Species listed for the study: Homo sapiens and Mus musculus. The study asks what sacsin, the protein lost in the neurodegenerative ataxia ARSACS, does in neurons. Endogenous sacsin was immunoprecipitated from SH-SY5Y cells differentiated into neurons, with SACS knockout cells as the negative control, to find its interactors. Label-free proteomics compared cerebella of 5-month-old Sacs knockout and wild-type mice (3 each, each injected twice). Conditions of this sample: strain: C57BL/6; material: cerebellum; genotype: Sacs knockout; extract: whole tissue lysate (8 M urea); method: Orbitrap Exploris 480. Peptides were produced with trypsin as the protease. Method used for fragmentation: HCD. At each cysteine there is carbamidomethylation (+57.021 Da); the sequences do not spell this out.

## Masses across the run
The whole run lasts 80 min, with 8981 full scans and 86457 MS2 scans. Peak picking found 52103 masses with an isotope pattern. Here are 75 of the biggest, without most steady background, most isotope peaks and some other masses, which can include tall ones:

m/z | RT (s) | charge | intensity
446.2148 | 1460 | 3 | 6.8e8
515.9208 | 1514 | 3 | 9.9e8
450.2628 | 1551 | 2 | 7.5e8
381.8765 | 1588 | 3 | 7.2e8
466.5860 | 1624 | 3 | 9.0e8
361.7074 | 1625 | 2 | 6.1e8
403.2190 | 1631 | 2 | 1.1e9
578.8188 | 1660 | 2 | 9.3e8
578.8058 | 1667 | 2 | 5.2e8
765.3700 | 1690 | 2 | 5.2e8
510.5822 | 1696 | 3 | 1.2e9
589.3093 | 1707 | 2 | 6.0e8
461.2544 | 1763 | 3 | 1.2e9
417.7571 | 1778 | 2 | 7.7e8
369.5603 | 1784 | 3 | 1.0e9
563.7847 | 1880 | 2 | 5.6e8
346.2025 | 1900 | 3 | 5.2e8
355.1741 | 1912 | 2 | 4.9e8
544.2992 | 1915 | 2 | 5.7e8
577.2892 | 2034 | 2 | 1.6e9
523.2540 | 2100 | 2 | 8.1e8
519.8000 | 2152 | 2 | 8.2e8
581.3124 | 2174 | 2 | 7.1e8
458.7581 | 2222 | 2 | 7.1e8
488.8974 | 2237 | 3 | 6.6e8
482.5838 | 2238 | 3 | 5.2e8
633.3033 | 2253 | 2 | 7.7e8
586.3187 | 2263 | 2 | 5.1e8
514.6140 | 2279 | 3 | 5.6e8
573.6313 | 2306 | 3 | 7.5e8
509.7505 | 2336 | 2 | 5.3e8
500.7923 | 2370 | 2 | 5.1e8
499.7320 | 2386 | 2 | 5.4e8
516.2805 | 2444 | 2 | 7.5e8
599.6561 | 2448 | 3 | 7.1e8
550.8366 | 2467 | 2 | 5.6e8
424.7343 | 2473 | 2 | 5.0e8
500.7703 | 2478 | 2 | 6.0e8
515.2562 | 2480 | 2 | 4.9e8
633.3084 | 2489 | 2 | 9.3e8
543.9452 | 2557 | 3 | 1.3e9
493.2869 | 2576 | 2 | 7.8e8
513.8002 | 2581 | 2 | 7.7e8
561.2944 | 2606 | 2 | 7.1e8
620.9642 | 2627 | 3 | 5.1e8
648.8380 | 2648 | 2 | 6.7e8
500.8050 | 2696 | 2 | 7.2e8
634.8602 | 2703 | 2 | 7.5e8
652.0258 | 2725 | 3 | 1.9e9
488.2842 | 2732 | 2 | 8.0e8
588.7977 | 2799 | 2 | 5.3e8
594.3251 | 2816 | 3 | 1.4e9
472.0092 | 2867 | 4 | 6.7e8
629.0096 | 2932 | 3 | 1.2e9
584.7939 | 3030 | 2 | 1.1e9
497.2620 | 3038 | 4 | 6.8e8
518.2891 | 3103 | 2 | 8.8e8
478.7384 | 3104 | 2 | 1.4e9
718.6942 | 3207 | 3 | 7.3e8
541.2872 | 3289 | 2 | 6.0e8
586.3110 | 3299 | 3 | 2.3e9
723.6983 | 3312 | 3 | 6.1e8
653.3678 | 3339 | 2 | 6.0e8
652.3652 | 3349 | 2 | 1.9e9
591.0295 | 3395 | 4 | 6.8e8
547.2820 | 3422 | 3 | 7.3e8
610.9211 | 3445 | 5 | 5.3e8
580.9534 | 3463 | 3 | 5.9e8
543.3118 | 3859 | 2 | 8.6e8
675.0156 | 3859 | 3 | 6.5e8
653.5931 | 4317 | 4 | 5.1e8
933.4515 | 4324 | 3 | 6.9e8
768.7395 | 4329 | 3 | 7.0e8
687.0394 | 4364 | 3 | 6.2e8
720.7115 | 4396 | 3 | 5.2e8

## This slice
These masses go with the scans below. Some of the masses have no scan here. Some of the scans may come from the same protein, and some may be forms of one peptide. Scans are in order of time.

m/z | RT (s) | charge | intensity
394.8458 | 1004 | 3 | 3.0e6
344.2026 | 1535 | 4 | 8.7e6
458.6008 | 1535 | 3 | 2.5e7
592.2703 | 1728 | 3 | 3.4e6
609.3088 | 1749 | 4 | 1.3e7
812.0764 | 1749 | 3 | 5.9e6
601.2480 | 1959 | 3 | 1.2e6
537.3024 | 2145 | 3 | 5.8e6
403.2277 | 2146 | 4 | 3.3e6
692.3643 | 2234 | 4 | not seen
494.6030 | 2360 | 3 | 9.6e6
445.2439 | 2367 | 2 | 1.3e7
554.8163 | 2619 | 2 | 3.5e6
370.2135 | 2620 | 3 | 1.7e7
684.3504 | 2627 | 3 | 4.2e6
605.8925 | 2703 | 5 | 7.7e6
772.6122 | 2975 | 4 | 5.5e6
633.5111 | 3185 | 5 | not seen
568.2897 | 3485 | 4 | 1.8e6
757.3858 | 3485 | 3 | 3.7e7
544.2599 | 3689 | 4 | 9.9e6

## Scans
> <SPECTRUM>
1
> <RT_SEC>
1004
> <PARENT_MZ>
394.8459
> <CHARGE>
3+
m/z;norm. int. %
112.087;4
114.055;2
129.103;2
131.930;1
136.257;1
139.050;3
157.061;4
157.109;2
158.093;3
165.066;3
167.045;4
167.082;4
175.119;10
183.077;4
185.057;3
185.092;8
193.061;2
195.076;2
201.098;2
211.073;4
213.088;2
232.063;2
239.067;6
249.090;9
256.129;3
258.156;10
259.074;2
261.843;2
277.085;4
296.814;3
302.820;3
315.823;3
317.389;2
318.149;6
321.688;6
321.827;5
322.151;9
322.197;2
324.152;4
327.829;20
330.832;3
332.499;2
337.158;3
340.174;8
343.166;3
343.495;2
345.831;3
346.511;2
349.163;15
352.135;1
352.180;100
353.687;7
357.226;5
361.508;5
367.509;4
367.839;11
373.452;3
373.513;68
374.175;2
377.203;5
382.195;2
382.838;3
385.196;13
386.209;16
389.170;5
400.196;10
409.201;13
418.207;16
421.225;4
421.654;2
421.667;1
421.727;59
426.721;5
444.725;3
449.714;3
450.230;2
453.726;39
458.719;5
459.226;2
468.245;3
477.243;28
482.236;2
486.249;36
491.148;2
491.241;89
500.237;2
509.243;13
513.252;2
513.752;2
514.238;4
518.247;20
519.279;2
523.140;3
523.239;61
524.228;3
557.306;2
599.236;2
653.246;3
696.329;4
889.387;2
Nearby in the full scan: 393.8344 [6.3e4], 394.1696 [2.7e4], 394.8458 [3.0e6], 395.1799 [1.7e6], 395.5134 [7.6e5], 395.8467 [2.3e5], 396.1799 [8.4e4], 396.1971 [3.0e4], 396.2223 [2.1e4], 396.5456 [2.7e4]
Possible identities:
1) M[Oxidation]EAEREVM[Oxidation]R	0.99
Fragment matches:
112.087,imm(R-NH3)
157.109,y1-H2O+
158.093,y1-NH3+
175.119,y1+
213.088,b2-CH4SO+
249.090,a2+
258.156,y2-CH4SO+
259.074,b2-H2O+
277.085,b2+
302.820,y7+++
321.688,y5-CH4SO++
322.151,y2+
353.687,y5++
357.226,y3-CH4SO+
373.513,p-CH4SO+++
386.209,y6-CH4SO++
389.170,p-NH3+++
409.201,y6-H2O++
418.207,y6++
421.225,y3+
421.727,y7-CH4SO++
444.725,y7-H2O++
453.726,y7++
486.249,y8-CH4SO++
509.243,y8-H2O++
518.247,y8++

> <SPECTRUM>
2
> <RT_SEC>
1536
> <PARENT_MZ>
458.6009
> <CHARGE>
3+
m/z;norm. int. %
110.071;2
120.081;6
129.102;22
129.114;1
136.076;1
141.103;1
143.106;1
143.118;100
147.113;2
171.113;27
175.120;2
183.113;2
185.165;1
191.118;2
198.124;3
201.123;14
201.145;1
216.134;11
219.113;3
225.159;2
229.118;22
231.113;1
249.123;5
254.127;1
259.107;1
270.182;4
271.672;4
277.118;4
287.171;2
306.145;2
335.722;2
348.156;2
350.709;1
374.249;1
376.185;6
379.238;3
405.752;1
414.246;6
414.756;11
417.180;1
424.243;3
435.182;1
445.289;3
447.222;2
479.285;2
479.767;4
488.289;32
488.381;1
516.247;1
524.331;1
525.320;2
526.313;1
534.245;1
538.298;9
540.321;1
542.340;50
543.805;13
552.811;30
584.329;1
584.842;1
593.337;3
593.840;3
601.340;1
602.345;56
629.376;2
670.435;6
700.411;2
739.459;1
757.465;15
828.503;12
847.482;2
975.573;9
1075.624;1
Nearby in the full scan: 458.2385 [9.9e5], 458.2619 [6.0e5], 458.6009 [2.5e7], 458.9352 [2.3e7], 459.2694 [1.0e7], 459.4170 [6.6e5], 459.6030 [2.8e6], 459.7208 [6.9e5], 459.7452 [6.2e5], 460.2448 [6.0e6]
Possible identities:
1) GIVEFASKPAARK	0.99
Fragment matches:
120.081,imm(F)
129.102,y1-H2O+
129.114,imm(R)
143.118,a2+
147.113,y1+
171.113,b2+
191.118,int FA-CO
198.124,int SK-H2O
201.123,int VE-CO
216.134,int SK
219.113,int FA
229.118,int VE
249.123,int EF-CO
259.107,int EF-H2O
270.182,b3+
271.672,y5++
277.118,int EF
287.171,int ASK
306.145,int FAS
335.722,y6++
348.156,int EFA
374.249,y3+
376.185,int VEF
379.238,y7++
405.752,y8-H2O++
414.756,y8++
445.289,y4+
447.222,int VEFA
479.285,y9-H2O++
488.289,y9++
542.340,y5+
543.805,y10-H2O++
552.811,y10++
593.337,y11-H2O++
593.840,y11-H2O++ M+1
602.345,y11++
670.435,y6+
739.459,y7-H2O+
757.465,y7+
828.503,y8+
975.573,y9+

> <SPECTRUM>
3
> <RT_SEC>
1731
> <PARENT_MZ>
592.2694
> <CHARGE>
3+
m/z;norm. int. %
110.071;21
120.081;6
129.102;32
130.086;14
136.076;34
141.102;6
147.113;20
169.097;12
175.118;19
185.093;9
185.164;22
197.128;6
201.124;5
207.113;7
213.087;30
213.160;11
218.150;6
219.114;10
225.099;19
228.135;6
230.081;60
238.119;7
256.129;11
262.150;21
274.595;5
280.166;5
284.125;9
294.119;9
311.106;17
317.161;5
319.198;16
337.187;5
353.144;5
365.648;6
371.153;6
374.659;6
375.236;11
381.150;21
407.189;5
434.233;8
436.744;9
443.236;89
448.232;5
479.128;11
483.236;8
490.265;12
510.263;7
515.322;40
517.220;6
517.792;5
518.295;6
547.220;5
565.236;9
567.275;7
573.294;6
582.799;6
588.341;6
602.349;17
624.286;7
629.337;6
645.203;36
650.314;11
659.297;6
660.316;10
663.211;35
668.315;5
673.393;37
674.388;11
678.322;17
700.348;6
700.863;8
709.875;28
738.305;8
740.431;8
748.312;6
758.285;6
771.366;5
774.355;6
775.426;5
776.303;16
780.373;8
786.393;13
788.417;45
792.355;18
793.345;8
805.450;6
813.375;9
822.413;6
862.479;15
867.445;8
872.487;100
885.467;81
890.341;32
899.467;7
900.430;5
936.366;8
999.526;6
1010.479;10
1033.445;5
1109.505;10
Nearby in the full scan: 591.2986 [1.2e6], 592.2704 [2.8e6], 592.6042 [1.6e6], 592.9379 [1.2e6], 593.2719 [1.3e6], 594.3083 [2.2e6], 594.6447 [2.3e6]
Possible identities:
1) SHSS[Phospho]PSLNPDASPVTAK	0.50
2) SHS[Phospho]SPSLNPDASPVTAK	0.50
The fragments leave the site open.
Fragment matches (first sequence):
110.071,imm(H)
129.102,y1-H2O+
130.086,y1-NH3+
147.113,y1+
185.093,int PS
197.128,int PV
201.124,y2-NH3+
213.087,int PD
218.150,y2+
225.099,b2+
228.135,int LN
238.119,int ASP-H2O
256.129,int ASP
284.125,int PDA
294.119,b3-H2O+
319.198,y3+
381.150,b4-H3PO4+
434.233,y9-H2O++
443.236,y9++
479.128,b4+
515.322,y5+
565.236,b6-H3PO4+
567.275,int PDASPV
602.349,y6+
645.203,b6-H2O+
663.211,b6+
673.393,y7+
678.322,b7-H3PO4+
758.285,b7-H2O+
776.303,b7+
788.417,y8+
792.355,b8-H3PO4+
867.445,y9-H2O+
885.467,y9+
890.341,b8+
999.526,y10+

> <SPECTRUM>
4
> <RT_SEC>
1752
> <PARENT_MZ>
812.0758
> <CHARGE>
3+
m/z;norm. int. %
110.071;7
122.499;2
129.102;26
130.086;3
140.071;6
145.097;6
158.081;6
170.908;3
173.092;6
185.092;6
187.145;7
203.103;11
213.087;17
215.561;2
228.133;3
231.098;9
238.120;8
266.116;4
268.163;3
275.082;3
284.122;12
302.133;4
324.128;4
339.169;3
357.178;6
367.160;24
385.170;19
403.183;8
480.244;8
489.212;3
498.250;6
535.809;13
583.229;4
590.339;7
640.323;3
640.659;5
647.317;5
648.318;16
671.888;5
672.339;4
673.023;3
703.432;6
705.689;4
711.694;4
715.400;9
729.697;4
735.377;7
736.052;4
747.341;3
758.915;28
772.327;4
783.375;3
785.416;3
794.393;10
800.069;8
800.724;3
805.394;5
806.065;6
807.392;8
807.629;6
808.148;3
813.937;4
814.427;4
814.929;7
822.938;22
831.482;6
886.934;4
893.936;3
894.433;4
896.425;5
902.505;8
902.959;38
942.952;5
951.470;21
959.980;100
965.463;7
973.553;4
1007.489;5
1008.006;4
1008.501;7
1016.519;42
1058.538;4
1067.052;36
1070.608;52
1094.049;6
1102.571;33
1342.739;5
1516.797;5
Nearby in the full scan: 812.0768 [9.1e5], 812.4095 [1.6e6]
Possible identities:
1) ETATLNCQSSGSKPAAQLTWRK	0.99
Fragment matches:
129.102,y1-H2O+
130.086,y1-NH3+
145.097,int TA-CO
173.092,int TA
203.103,a2+
213.087,b2-H2O+
228.133,int LN
231.098,b2+
275.082,int NC
284.122,b3-H2O+
302.133,b3+
385.170,b4-H2O+
403.183,b4+
489.212,int TLNC
498.250,b5-H2O+
535.809,y9++
590.339,y4+
671.888,y12++
703.432,y5+
711.694,y19+++
715.400,y13++
735.377,y20+++
758.915,y14++
772.327,b7-H2O+
806.065,p-H2O+++
813.937,y15-H2O++
814.427,y15-NH3++
822.938,y15++
831.482,y6+
894.433,y16-NH3++
902.505,y7+
902.959,y16++
951.470,y17-NH3++
959.980,y17++
973.553,y8+
1008.006,y18-NH3++
1008.501,y18-NH3++ M+1
1016.519,y18++
1058.538,y19-NH3++
1067.052,y19++
1070.608,y9+
1094.049,y20-NH3++
1102.571,y20++
1342.739,y12+
1516.797,y14+

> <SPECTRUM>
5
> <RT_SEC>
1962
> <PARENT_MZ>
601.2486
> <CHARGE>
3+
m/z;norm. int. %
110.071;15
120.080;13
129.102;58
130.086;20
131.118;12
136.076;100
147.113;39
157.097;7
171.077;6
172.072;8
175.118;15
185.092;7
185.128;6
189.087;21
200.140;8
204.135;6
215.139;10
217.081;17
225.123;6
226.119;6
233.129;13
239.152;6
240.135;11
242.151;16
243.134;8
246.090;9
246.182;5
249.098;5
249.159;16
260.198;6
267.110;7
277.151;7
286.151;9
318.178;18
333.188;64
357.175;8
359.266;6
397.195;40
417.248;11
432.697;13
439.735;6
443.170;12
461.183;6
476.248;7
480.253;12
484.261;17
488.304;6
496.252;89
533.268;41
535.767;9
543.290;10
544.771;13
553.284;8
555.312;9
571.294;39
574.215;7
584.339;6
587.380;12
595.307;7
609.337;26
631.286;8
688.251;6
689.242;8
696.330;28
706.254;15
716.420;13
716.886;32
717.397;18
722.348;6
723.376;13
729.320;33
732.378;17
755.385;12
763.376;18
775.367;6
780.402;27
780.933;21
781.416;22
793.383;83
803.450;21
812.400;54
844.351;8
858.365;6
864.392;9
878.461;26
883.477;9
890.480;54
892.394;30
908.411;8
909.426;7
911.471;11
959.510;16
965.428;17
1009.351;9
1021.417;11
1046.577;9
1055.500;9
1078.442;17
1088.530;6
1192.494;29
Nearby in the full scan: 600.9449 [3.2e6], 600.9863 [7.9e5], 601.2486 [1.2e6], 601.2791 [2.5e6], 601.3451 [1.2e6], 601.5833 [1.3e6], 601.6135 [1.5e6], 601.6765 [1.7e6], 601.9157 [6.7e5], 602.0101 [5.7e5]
Possible identities:
1) MGGGGTMNMGDPYGSGGQK	0.99
Fragment matches:
129.102,y1-H2O+
130.086,y1-NH3+
136.076,imm(Y)
147.113,y1+
172.072,int GGG
246.090,b3+
397.195,y8++
443.170,b6-H2O+
461.183,b6+
476.248,y5+
533.268,y6+
574.215,b7-H2O+
688.251,b8-H2O+
689.242,b8-NH3+
696.330,y7+
775.367,y8-H2O+
793.383,y8+
908.411,y9+
965.428,y10+
1009.351,b11+
1192.494,y12-H2O+
Probable second peptide in the scan: RQAQSPSGVSSEVEVLK (3+, m/z 600.99): y2+ 260.198, y3+ 359.266, b4+ 484.261, y4+ 488.304, b5+ 571.294, y5+ 587.380, y6+ 716.420, y7+ 803.450, b8+ 812.400, y8+ 890.480, b9+ 911.471, y10+ 1046.577

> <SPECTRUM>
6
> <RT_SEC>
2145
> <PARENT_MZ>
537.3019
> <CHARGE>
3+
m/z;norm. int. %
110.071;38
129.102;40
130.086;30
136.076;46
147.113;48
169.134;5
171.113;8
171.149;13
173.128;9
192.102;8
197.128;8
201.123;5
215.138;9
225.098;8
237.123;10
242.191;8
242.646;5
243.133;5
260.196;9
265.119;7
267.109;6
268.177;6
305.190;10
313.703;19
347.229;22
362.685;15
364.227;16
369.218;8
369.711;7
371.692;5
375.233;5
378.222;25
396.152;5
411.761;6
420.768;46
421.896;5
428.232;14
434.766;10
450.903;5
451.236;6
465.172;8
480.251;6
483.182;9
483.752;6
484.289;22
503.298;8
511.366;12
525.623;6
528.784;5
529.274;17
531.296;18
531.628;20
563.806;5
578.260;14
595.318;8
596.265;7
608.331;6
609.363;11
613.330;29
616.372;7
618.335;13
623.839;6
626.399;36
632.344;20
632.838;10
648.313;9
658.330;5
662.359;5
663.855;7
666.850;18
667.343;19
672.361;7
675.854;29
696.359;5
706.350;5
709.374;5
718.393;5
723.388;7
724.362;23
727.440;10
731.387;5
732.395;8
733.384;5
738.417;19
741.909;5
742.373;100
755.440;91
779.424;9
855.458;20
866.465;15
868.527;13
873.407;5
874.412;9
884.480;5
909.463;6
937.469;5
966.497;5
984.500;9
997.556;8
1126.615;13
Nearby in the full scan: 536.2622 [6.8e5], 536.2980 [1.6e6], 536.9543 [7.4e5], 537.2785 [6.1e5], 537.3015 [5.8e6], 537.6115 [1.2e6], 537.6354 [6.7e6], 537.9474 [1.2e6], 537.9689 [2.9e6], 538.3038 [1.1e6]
Possible identities:
1) KRILDEIEEHSIK	0.99
Fragment matches:
110.071,imm(H)
129.102,y1-H2O+
130.086,y1-NH3+
147.113,y1+
173.128,int SI-CO
201.123,int SI
215.138,int EI-CO
225.098,int HS
242.646,y4++
243.133,int EI
260.196,y2+
267.109,int EH
268.177,b2-NH3+
305.190,b5-NH3++
313.703,b5++
347.229,y3+
362.685,y6-H2O++
369.218,b6-H2O++
369.711,b6-NH3++
371.692,y6++
378.222,b6++
396.152,int EEH
428.232,y7++
434.766,b7++
483.182,int EEHS
483.752,y8-H2O++
484.289,y4+
511.366,b4+
531.296,p-H2O+++
531.628,p-NH3+++
563.806,b9++
595.318,y5-H2O+
609.363,b5-NH3+
613.330,y5+
626.399,b5+
632.344,b10++
666.850,b11-H2O++
667.343,b11-NH3++
675.854,b11++
723.388,b12-H2O++
724.362,y6-H2O+
732.395,b12++
738.417,b6-NH3+
742.373,y6+
755.440,b6+
855.458,y7+
868.527,b7+
966.497,y8-H2O+
984.500,y8+
997.556,b8+
1126.615,b9+

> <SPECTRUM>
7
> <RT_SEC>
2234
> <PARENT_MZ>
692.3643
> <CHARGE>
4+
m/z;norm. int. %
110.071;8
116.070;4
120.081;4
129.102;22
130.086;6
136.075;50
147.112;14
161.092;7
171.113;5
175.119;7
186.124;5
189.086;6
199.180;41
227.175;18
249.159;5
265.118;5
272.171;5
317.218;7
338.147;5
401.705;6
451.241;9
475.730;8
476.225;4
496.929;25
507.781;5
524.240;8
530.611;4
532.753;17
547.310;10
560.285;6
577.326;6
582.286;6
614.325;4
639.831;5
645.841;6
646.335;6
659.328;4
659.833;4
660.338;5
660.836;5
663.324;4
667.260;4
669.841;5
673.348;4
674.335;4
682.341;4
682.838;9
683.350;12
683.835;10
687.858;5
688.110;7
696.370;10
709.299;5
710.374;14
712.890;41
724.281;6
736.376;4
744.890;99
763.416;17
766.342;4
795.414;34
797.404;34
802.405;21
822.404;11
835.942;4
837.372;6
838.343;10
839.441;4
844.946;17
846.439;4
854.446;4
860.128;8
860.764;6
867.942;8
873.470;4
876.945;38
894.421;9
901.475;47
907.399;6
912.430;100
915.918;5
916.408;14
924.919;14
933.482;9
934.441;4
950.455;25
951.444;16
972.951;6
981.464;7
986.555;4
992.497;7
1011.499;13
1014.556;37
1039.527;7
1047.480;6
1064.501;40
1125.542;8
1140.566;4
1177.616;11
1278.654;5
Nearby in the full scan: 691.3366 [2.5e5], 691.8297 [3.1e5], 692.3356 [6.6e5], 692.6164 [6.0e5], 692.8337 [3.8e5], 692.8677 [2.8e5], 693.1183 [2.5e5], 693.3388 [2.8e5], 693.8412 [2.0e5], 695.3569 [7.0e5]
Possible identities:
1) STSQRIEVLYTPTAM[Oxidation]IRPEPAHPR	0.99
Fragment matches:
110.071,imm(H)
136.075,imm(Y)
161.092,a2+
175.119,y1+
189.086,b2+
272.171,y2+
401.705,b7++
451.241,b8++
496.929,y13+++
507.781,b9++
530.611,y14+++
560.285,b5+
577.326,y5+
639.831,b11++
645.841,y11++
687.858,p-H2O++++
688.110,p-NH3++++
696.370,y12++
712.890,y13-CH4SO++
736.376,y13-NH3++
744.890,y13++
763.416,y14-CH4SO++
795.414,y14++
802.405,b7+
844.946,y15-CH4SO++
860.128,y22+++
867.942,y15-H2O++
876.945,y15++
901.475,b8+
933.482,y16++
1014.556,b9+
1177.616,b10+
1278.654,b11+

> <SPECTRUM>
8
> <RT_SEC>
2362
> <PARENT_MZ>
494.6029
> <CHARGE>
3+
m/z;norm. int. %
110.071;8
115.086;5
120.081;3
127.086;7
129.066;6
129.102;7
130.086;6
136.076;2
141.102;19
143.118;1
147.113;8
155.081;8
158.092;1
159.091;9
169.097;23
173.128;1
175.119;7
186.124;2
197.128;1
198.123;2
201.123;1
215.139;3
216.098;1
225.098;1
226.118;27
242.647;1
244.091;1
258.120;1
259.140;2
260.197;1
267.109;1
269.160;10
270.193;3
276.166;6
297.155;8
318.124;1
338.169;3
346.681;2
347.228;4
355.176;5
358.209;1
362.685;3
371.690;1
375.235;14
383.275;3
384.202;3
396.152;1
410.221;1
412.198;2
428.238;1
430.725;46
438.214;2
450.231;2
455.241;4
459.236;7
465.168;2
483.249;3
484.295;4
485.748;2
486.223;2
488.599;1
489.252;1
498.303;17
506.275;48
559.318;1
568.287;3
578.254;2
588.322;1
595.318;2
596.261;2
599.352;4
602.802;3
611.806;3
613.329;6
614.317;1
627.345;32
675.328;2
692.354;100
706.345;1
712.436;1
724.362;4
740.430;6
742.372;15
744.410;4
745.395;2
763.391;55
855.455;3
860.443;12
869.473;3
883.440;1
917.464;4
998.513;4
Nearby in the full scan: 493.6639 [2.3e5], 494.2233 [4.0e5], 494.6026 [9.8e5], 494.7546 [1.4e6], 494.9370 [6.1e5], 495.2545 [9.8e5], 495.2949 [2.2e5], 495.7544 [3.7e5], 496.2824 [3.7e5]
Against scan 6, the neutral mass is about 128.10 Da lighter. The peaks in common include that scan's y1+, y2+, y3+, y4++, y5+, y6+, y6++ and y7+. Shifted by that mass: scan 6's b4+ to 383.275 (b3+ here), b5+ to 498.303 (b4+ here), b6+ to 627.345 (b5+ here), b7+ to 740.430 (b6+ here), b8+ to 869.473 (b7+ here).
Possible identities:
1) RILDEIEEHSIK	0.99
Fragment matches:
110.071,imm(H)
127.086,b2-NH3++
129.102,y1-H2O+
130.086,y1-NH3+
147.113,y1+
242.647,y4++
260.197,y2+
270.193,b2+
347.228,y3+
362.685,y6-H2O++
371.690,y6++
383.275,b3+
396.152,int EEH
488.599,p-H2O+++
498.303,b4+
568.287,b9++
595.318,y5-H2O+
599.352,a5+
602.802,b10-H2O++
611.806,b10++
613.329,y5+
627.345,b5+
712.436,a6+
724.362,y6-H2O+
740.430,b6+
742.372,y6+
855.455,y7+
869.473,b7+
998.513,b8+
Probable second peptide in the scan: AGPAWMVTR (2+, m/z 494.75): b2+ 129.066, y1+ 175.119, b3+ 226.118, y2+ 276.166, b4+ 297.155, y3+ 375.235, y4+ 506.275, y5+ 692.354, y6+ 763.391, y7+ 860.443, y8+ 917.464

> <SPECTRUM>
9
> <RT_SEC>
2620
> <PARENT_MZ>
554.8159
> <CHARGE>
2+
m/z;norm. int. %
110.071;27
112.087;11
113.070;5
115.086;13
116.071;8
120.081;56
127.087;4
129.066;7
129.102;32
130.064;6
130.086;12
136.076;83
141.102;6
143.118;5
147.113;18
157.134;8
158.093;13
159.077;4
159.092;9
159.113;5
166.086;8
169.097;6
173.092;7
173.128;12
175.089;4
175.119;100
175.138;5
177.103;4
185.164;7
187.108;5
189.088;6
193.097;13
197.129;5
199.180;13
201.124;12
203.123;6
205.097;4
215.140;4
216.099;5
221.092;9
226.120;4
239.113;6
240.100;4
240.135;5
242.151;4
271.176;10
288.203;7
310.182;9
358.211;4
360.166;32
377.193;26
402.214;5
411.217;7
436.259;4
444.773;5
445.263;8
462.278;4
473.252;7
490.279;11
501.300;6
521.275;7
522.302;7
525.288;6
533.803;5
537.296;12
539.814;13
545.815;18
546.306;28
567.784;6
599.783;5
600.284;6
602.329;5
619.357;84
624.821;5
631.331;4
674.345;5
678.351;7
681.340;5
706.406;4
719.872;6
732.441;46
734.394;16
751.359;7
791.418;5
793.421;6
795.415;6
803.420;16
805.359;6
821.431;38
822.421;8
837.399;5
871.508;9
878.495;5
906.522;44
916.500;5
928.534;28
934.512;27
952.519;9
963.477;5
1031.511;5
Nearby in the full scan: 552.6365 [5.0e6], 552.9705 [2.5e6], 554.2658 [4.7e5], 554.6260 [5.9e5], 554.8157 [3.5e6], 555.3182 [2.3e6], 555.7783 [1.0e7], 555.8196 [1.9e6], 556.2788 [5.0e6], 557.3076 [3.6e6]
Possible identities:
1) YGRLPFSIR	0.99
Fragment matches:
112.087,imm(R-NH3)
120.081,imm(F)
136.076,imm(Y)
158.093,y1-NH3+
173.128,int SI-CO
175.119,y1+
193.097,a2+
201.124,int SI
221.092,b2+
271.176,y2-NH3+
288.203,y2+
310.182,y5++
358.211,y3-NH3+
360.166,b3-NH3+
377.193,b3+
402.214,b7-H2O++
411.217,b7++
436.259,y7-NH3++
444.773,y7++
473.252,b4-NH3+
490.279,b4+
522.302,y4+
545.815,p-H2O++
546.306,p-NH3++
602.329,y5-NH3+
619.357,y5+
706.406,a6+
732.441,y6+
734.394,b6+
803.420,b7-H2O+
821.431,b7+
871.508,y7-NH3+
906.522,a8+
916.500,b8-H2O+
928.534,y8-NH3+
934.512,b8+

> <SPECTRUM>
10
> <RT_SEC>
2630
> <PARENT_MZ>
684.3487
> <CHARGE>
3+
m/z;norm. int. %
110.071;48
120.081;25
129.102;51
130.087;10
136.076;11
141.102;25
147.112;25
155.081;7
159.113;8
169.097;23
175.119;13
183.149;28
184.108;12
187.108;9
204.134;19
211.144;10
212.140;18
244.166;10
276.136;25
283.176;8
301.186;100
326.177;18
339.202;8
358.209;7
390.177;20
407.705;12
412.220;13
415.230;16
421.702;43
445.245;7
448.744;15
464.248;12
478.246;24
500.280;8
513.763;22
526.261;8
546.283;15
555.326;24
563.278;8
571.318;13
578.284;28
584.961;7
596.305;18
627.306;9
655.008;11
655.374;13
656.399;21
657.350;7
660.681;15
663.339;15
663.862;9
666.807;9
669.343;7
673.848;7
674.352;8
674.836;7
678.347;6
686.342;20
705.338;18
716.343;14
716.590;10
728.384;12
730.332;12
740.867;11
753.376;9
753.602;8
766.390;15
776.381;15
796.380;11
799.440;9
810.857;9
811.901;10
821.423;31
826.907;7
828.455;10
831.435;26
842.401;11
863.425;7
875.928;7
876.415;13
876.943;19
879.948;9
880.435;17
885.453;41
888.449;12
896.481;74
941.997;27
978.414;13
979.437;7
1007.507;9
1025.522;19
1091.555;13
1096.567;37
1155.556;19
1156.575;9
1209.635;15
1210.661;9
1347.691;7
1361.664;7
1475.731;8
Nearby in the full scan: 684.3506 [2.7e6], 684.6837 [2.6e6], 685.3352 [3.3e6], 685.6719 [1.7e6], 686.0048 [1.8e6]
Possible identities:
1) M[Oxidation]KNPFAHLAEPLDAAQPGK	0.99
Fragment matches:
110.071,imm(H)
120.081,imm(F)
129.102,y1-H2O+
130.087,y1-NH3+
147.112,y1+
155.081,int PG
183.149,int PL-CO
187.108,y2-NH3+
204.134,y2+
211.144,int PL
212.140,b2-CH4SO+
276.136,b2+
283.176,y3-H2O+
301.186,y3+
390.177,b3+
412.220,y4-NH3+
421.702,b7++
448.744,y9++
478.246,b8++
500.280,y5+
513.763,b9++
571.318,y6+
578.284,b10++
596.305,int PLDAAQ
673.848,y13++
674.352,b12-H2O++
674.836,b12-NH3++
678.347,p-H2O+++
686.342,y7+
705.338,b6+
740.867,b13++
776.381,b14++
799.440,y8+
811.901,b15++
831.435,y16++
842.401,b7+
875.928,b16++
879.948,y17-NH3++
888.449,y17++
896.481,y9+
1007.507,y10-H2O+
1025.522,y10+
1091.555,b10-CH4SO+
1096.567,y11+
1155.556,b10+
1209.635,y12+
1347.691,b12-H2O+

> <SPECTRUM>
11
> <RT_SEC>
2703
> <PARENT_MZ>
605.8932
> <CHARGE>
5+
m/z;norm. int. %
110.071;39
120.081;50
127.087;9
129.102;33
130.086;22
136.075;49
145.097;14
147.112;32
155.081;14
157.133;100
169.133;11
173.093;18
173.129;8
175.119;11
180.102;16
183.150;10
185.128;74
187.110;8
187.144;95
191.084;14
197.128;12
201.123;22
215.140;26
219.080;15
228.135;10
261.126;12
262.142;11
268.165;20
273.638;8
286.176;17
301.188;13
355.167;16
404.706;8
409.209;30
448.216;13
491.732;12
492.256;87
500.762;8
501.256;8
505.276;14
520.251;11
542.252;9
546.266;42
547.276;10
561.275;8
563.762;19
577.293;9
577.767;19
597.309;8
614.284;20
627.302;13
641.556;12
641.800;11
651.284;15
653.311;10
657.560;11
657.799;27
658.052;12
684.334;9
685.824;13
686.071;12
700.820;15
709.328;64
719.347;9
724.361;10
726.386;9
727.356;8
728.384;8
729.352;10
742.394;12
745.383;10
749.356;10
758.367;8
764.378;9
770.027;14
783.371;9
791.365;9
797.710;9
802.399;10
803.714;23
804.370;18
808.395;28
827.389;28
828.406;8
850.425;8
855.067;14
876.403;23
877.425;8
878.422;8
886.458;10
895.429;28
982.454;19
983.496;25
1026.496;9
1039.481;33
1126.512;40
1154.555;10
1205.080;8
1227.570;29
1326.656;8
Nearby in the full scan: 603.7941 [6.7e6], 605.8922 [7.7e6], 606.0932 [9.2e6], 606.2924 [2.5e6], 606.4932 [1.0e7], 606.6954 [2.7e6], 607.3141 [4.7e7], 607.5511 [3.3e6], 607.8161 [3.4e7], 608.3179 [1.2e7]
Possible identities:
1) LATLM[Oxidation]ATEEGRPHFEVTSGSSVYHFDK	0.99
Fragment matches:
110.071,imm(H)
120.081,imm(F)
129.102,y1-H2O+
130.086,y1-NH3+
136.075,imm(Y)
145.097,int AT-CO
147.112,y1+
155.081,int AT-H2O
157.133,a2+
173.093,int AT
173.129,int VT-CO
185.128,b2+
187.110,int SV
187.144,int TL-CO
191.084,int M[Oxidation]A-CO
197.128,int TL-H2O
201.123,int VT
215.140,int TL
219.080,int M[Oxidation]A
261.126,int LM[Oxidation]
262.142,y2+
268.165,b3-H2O+
273.638,y4++
286.176,b3+
355.167,y5++
404.706,y6++
409.209,y3+
448.216,y7++
491.732,y8++
520.251,y9++
546.266,y4+
563.762,y10++
614.284,y11++
709.328,y5+
719.347,y13-H2O++
770.027,y20+++
791.365,y6-NH3+
803.714,y21+++
808.395,y6+
827.389,b23+++
850.425,b15++
876.403,y23+++
877.425,y7-H2O+
878.422,y7-H2O+ M+1
895.429,y7+
982.454,y8+
1039.481,y9+
1126.512,y10+
1154.555,y20++
1205.080,y21++
1227.570,y11+
1326.656,y12+

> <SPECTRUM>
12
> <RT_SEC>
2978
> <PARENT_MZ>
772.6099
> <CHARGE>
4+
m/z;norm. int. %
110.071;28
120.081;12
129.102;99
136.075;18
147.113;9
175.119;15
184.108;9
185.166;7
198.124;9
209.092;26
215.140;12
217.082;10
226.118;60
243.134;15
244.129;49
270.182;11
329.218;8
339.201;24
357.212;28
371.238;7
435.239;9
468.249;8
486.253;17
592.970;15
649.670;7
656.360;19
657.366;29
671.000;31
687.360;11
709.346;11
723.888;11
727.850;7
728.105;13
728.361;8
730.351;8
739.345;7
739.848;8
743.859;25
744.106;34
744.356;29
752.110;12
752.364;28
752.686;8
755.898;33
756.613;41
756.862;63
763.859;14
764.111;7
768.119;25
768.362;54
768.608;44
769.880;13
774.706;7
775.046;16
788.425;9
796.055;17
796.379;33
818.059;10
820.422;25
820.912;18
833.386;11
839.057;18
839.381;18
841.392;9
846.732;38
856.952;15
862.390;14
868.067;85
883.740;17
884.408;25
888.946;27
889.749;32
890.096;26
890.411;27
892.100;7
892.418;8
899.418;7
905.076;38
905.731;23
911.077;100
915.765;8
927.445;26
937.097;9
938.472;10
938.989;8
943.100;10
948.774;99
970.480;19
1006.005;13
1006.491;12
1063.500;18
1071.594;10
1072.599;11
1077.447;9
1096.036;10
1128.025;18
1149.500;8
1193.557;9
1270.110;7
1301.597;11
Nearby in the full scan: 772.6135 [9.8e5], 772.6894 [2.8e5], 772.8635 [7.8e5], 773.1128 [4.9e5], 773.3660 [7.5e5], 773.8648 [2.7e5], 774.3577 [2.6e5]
Possible identities:
1) DKLESEMEDAYHEHQANLLRQDLM[Oxidation]R	0.99
Fragment matches:
110.071,imm(H)
136.075,imm(Y)
175.119,y1+
215.140,int LE-CO
217.082,int ES
226.118,b2-H2O+
243.134,int LE
244.129,b2+
329.218,a3+
339.201,b3-H2O+
357.212,b3+
371.238,y3-CH4SO+
435.239,y3+
468.249,b4-H2O+
486.253,b4+
592.970,y14+++
671.000,y16+++
687.360,y11++
709.346,y17+++
743.859,y24++++
744.106,y24++++ M+1
744.356,y24++++ M+2
752.364,y18+++
755.898,y12++
756.613,p-CH4SO++++
756.862,p-CH4SO++++ M+1
768.119,p-H2O++++
768.362,p-NH3++++
768.608,p-NH3++++ M+1
788.425,y13-CH4SO++
820.422,y13++
833.386,b7+
839.057,y20+++
846.732,b21+++
856.952,y14-CH4SO++
868.067,y21+++
888.946,y14++
911.077,y22+++
948.774,y23+++
970.480,y15++
1006.005,y16++
1063.500,y17++
1077.447,b9+
1096.036,y18-CH4SO++
1128.025,y18++
1193.557,y19++
1301.597,y21++

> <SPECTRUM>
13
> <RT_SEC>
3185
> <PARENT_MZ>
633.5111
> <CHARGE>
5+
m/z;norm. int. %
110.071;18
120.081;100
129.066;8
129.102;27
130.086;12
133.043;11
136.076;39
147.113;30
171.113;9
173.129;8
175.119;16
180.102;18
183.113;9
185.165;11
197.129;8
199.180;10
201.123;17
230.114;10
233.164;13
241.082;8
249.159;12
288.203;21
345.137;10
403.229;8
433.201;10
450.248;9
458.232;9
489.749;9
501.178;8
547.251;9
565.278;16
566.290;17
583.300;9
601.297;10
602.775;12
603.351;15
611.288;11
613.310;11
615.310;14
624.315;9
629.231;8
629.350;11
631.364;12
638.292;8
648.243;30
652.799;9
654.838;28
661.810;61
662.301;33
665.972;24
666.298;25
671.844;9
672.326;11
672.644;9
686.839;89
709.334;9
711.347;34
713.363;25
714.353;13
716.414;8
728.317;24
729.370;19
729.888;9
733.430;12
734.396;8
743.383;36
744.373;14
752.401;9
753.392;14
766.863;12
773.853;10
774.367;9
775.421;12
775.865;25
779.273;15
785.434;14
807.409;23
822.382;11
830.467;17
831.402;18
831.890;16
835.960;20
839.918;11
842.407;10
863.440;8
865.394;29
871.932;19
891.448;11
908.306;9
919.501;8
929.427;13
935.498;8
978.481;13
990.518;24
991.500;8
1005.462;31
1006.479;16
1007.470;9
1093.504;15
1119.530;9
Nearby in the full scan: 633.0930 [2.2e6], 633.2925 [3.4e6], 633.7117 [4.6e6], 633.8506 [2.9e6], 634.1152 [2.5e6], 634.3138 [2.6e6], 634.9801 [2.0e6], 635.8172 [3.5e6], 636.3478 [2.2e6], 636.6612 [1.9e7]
Possible identities:
1) LRTM[Oxidation]LITHM[Oxidation]QDLQEVTQDLHYENFR	0.99
Fragment matches:
110.071,imm(H)
120.081,imm(F)
136.076,imm(Y)
175.119,y1+
433.201,y6++
458.232,b11+++
489.749,y7++
547.251,y8++
565.278,y4+
602.775,y9-NH3++
611.288,y9++
631.364,b5+
652.799,y10-H2O++
661.810,y10++
686.839,b11++
711.347,y11++
729.370,b18+++
743.383,b12++
766.863,y12-H2O++
775.865,y12++
807.409,b13++
865.394,y6+
871.932,b14++
978.481,y7+
1093.504,y8+

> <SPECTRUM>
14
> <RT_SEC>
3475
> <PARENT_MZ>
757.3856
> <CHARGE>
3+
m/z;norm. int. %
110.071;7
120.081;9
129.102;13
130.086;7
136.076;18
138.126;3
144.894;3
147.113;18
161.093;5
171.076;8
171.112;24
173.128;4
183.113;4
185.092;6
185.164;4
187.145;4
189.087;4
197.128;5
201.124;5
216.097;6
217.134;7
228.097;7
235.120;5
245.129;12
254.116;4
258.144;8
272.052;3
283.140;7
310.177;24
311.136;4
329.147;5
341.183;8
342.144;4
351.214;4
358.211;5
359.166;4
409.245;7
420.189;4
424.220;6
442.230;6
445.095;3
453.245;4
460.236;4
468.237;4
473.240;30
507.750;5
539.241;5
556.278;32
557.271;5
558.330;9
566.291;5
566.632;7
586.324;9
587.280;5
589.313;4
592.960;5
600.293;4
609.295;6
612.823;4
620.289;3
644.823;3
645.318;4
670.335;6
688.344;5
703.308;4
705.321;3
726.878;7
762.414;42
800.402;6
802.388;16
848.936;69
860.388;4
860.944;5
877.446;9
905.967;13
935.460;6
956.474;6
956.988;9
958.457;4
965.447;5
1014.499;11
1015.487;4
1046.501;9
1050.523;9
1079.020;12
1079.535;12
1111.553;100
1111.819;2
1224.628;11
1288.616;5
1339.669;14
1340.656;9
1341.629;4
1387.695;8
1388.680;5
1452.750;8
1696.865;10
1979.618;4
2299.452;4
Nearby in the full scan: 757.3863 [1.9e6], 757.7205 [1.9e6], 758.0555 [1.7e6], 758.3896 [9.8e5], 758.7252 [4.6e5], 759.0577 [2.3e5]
Possible identities:
1) IGSTTNPFLDIPHDPNAAVYK	0.99
Fragment matches:
110.071,imm(H)
120.081,imm(F)
129.102,y1-H2O+
130.086,y1-NH3+
136.076,imm(Y)
147.113,y1+
161.093,int ST-CO
171.076,int ST-H2O
171.112,b2+
189.087,int ST
216.097,int TN
217.134,int PF-CO
235.120,int PH
245.129,int PF
258.144,b3+
283.140,int PNA
310.177,y2+
341.183,b4-H2O+
358.211,int PFL
409.245,y3+
442.230,b5-H2O+
453.245,int PNAAV
460.236,b5+
473.240,int PFLD
507.750,y9++
556.278,y10++
586.324,int PFLDI
612.823,y11++
670.335,y12++
688.344,b13-H2O++
726.878,y13++
762.414,y7+
800.402,y14++
848.936,y15++
877.446,y8+
905.967,y16++
956.474,y17++
1014.499,y9+
1046.501,b10+
1050.523,y19++
1079.020,y20++
1111.553,y10+
1224.628,y11+
1339.669,y12+
1452.750,y13+
1696.865,y15+

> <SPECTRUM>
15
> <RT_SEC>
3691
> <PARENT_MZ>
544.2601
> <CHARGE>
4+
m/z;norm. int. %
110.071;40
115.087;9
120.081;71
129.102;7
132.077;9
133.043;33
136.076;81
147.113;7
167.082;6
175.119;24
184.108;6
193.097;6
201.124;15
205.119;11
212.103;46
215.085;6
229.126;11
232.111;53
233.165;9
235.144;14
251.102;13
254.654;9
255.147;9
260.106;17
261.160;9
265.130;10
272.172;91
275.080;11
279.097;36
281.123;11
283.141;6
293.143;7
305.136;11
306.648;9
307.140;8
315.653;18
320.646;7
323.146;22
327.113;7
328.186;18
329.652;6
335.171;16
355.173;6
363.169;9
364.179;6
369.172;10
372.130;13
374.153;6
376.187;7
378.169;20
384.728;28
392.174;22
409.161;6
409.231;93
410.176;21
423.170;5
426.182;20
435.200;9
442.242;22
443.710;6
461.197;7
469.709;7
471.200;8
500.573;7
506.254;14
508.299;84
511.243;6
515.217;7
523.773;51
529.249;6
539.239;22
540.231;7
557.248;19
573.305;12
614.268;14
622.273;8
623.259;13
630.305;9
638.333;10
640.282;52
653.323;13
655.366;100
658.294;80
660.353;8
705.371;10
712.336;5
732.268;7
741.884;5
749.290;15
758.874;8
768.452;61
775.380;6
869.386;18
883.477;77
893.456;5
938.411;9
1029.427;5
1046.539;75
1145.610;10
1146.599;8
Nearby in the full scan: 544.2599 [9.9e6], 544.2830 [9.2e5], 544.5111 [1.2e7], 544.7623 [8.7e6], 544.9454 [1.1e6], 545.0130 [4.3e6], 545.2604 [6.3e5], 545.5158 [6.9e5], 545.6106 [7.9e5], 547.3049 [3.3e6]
Possible identities:
1) ANHSFTPNCVYDLFVHPR	0.99
Fragment matches:
110.071,imm(H)
120.081,imm(F)
133.043,imm(C(cam))
136.076,imm(Y)
175.119,y1+
184.108,int PN-CO
205.119,y3++
212.103,int PN
232.111,int CV-CO
233.165,int LF-CO
251.102,int YD-CO
254.654,y4++
255.147,y2-NH3+
260.106,int CV
261.160,int LF
272.172,y2+
275.080,int NC
279.097,int YD
305.136,b3-H2O+
320.646,b6-H2O++
323.146,b3+
328.186,y5++
329.652,b6++
369.172,b7-H2O++
376.187,int DLF
378.169,int VYD
384.728,y6++
409.231,y3+
410.176,b4+
423.170,int CVY
435.200,b8++
442.242,y7++
471.200,int PNCV
506.254,y12+++
508.299,y4+
515.217,b9++
523.773,y8++
529.249,a5+
539.239,b5-H2O+
557.248,b5+
573.305,y9++
638.333,y5-NH3+
640.282,b6-H2O+
653.323,y10++
655.366,y5+
658.294,b6+
749.290,int PNCVYD
758.874,y12++
768.452,y6+
869.386,b8+
883.477,y7+
1029.427,b9+
1046.539,y8+
1145.610,y9+

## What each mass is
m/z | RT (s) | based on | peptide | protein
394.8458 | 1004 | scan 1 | M[Oxidation]EAEREVM[Oxidation]R | Cplx1
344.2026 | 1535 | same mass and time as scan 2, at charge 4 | GIVEFASKPAARK | Sfpq
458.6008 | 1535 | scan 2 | GIVEFASKPAARK | Sfpq
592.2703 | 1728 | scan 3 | SHSS[Phospho]PSLNPDASPVTAK (site uncertain) | Psd3
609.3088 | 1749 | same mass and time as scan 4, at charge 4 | ETATLNCQSSGSKPAAQLTWRK | Cadm3
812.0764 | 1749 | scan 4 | ETATLNCQSSGSKPAAQLTWRK | Cadm3
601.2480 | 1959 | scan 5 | MGGGGTMNMGDPYGSGGQK | Sfpq
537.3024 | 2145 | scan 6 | KRILDEIEEHSIK | Septin2
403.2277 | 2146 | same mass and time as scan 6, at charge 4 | KRILDEIEEHSIK | Septin2
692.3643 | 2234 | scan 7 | STSQRIEVLYTPTAM[Oxidation]IRPEPAHPR | Cadm3
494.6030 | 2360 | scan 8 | RILDEIEEHSIK | Septin2
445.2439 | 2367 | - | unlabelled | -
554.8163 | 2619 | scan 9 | YGRLPFSIR | Aco1
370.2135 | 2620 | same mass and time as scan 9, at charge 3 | YGRLPFSIR | Aco1
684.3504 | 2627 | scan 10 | M[Oxidation]KNPFAHLAEPLDAAQPGK | Aco1
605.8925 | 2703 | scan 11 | LATLM[Oxidation]ATEEGRPHFEVTSGSSVYHFDK | Setd7
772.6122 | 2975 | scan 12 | DKLESEMEDAYHEHQANLLRQDLM[Oxidation]R | Sfpq
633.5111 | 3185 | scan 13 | LRTM[Oxidation]LITHM[Oxidation]QDLQEVTQDLHYENFR | Septin2
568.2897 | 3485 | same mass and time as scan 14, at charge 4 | IGSTTNPFLDIPHDPNAAVYK | Psd3
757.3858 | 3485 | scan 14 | IGSTTNPFLDIPHDPNAAVYK | Psd3
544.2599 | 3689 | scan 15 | ANHSFTPNCVYDLFVHPR | Setd7

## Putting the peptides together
- Scans 2, 5 and 12: 3 peptides of Splicing factor, proline- and glutamine-rich (Sfpq, Q8VIJ6). These scans cover residues 406-418, 509-533 and 604-622 of its 699 residues.
- Scans 3 and 14: 2 peptides of PH and SEC7 domain-containing protein 3 (Psd3, Q2PFD7). These scans cover residues 757-777 and 998-1014 of its 1037 residues.
- Scans 4 and 7: 2 peptides of Cell adhesion molecule 3 (Cadm3, Q99N28). These scans cover residues 144-165 and 220-243 of its 396 residues.
- Scans 6, 8 and 13: 3 peptides of Septin-2 (Septin2, P42208). These scans cover residues 197-209 and 276-300 of its 361 residues.
- Scans 9 and 10: 2 peptides of Cytoplasmic aconitate hydratase (Aco1, P28271). These scans cover residues 1-19 and 32-40 of its 889 residues.
- Scans 11 and 15: 2 peptides of Histone-lysine N-methyltransferase SETD7 (Setd7, Q8VHL1). These scans cover residues 169-195 and 295-312 of its 366 residues.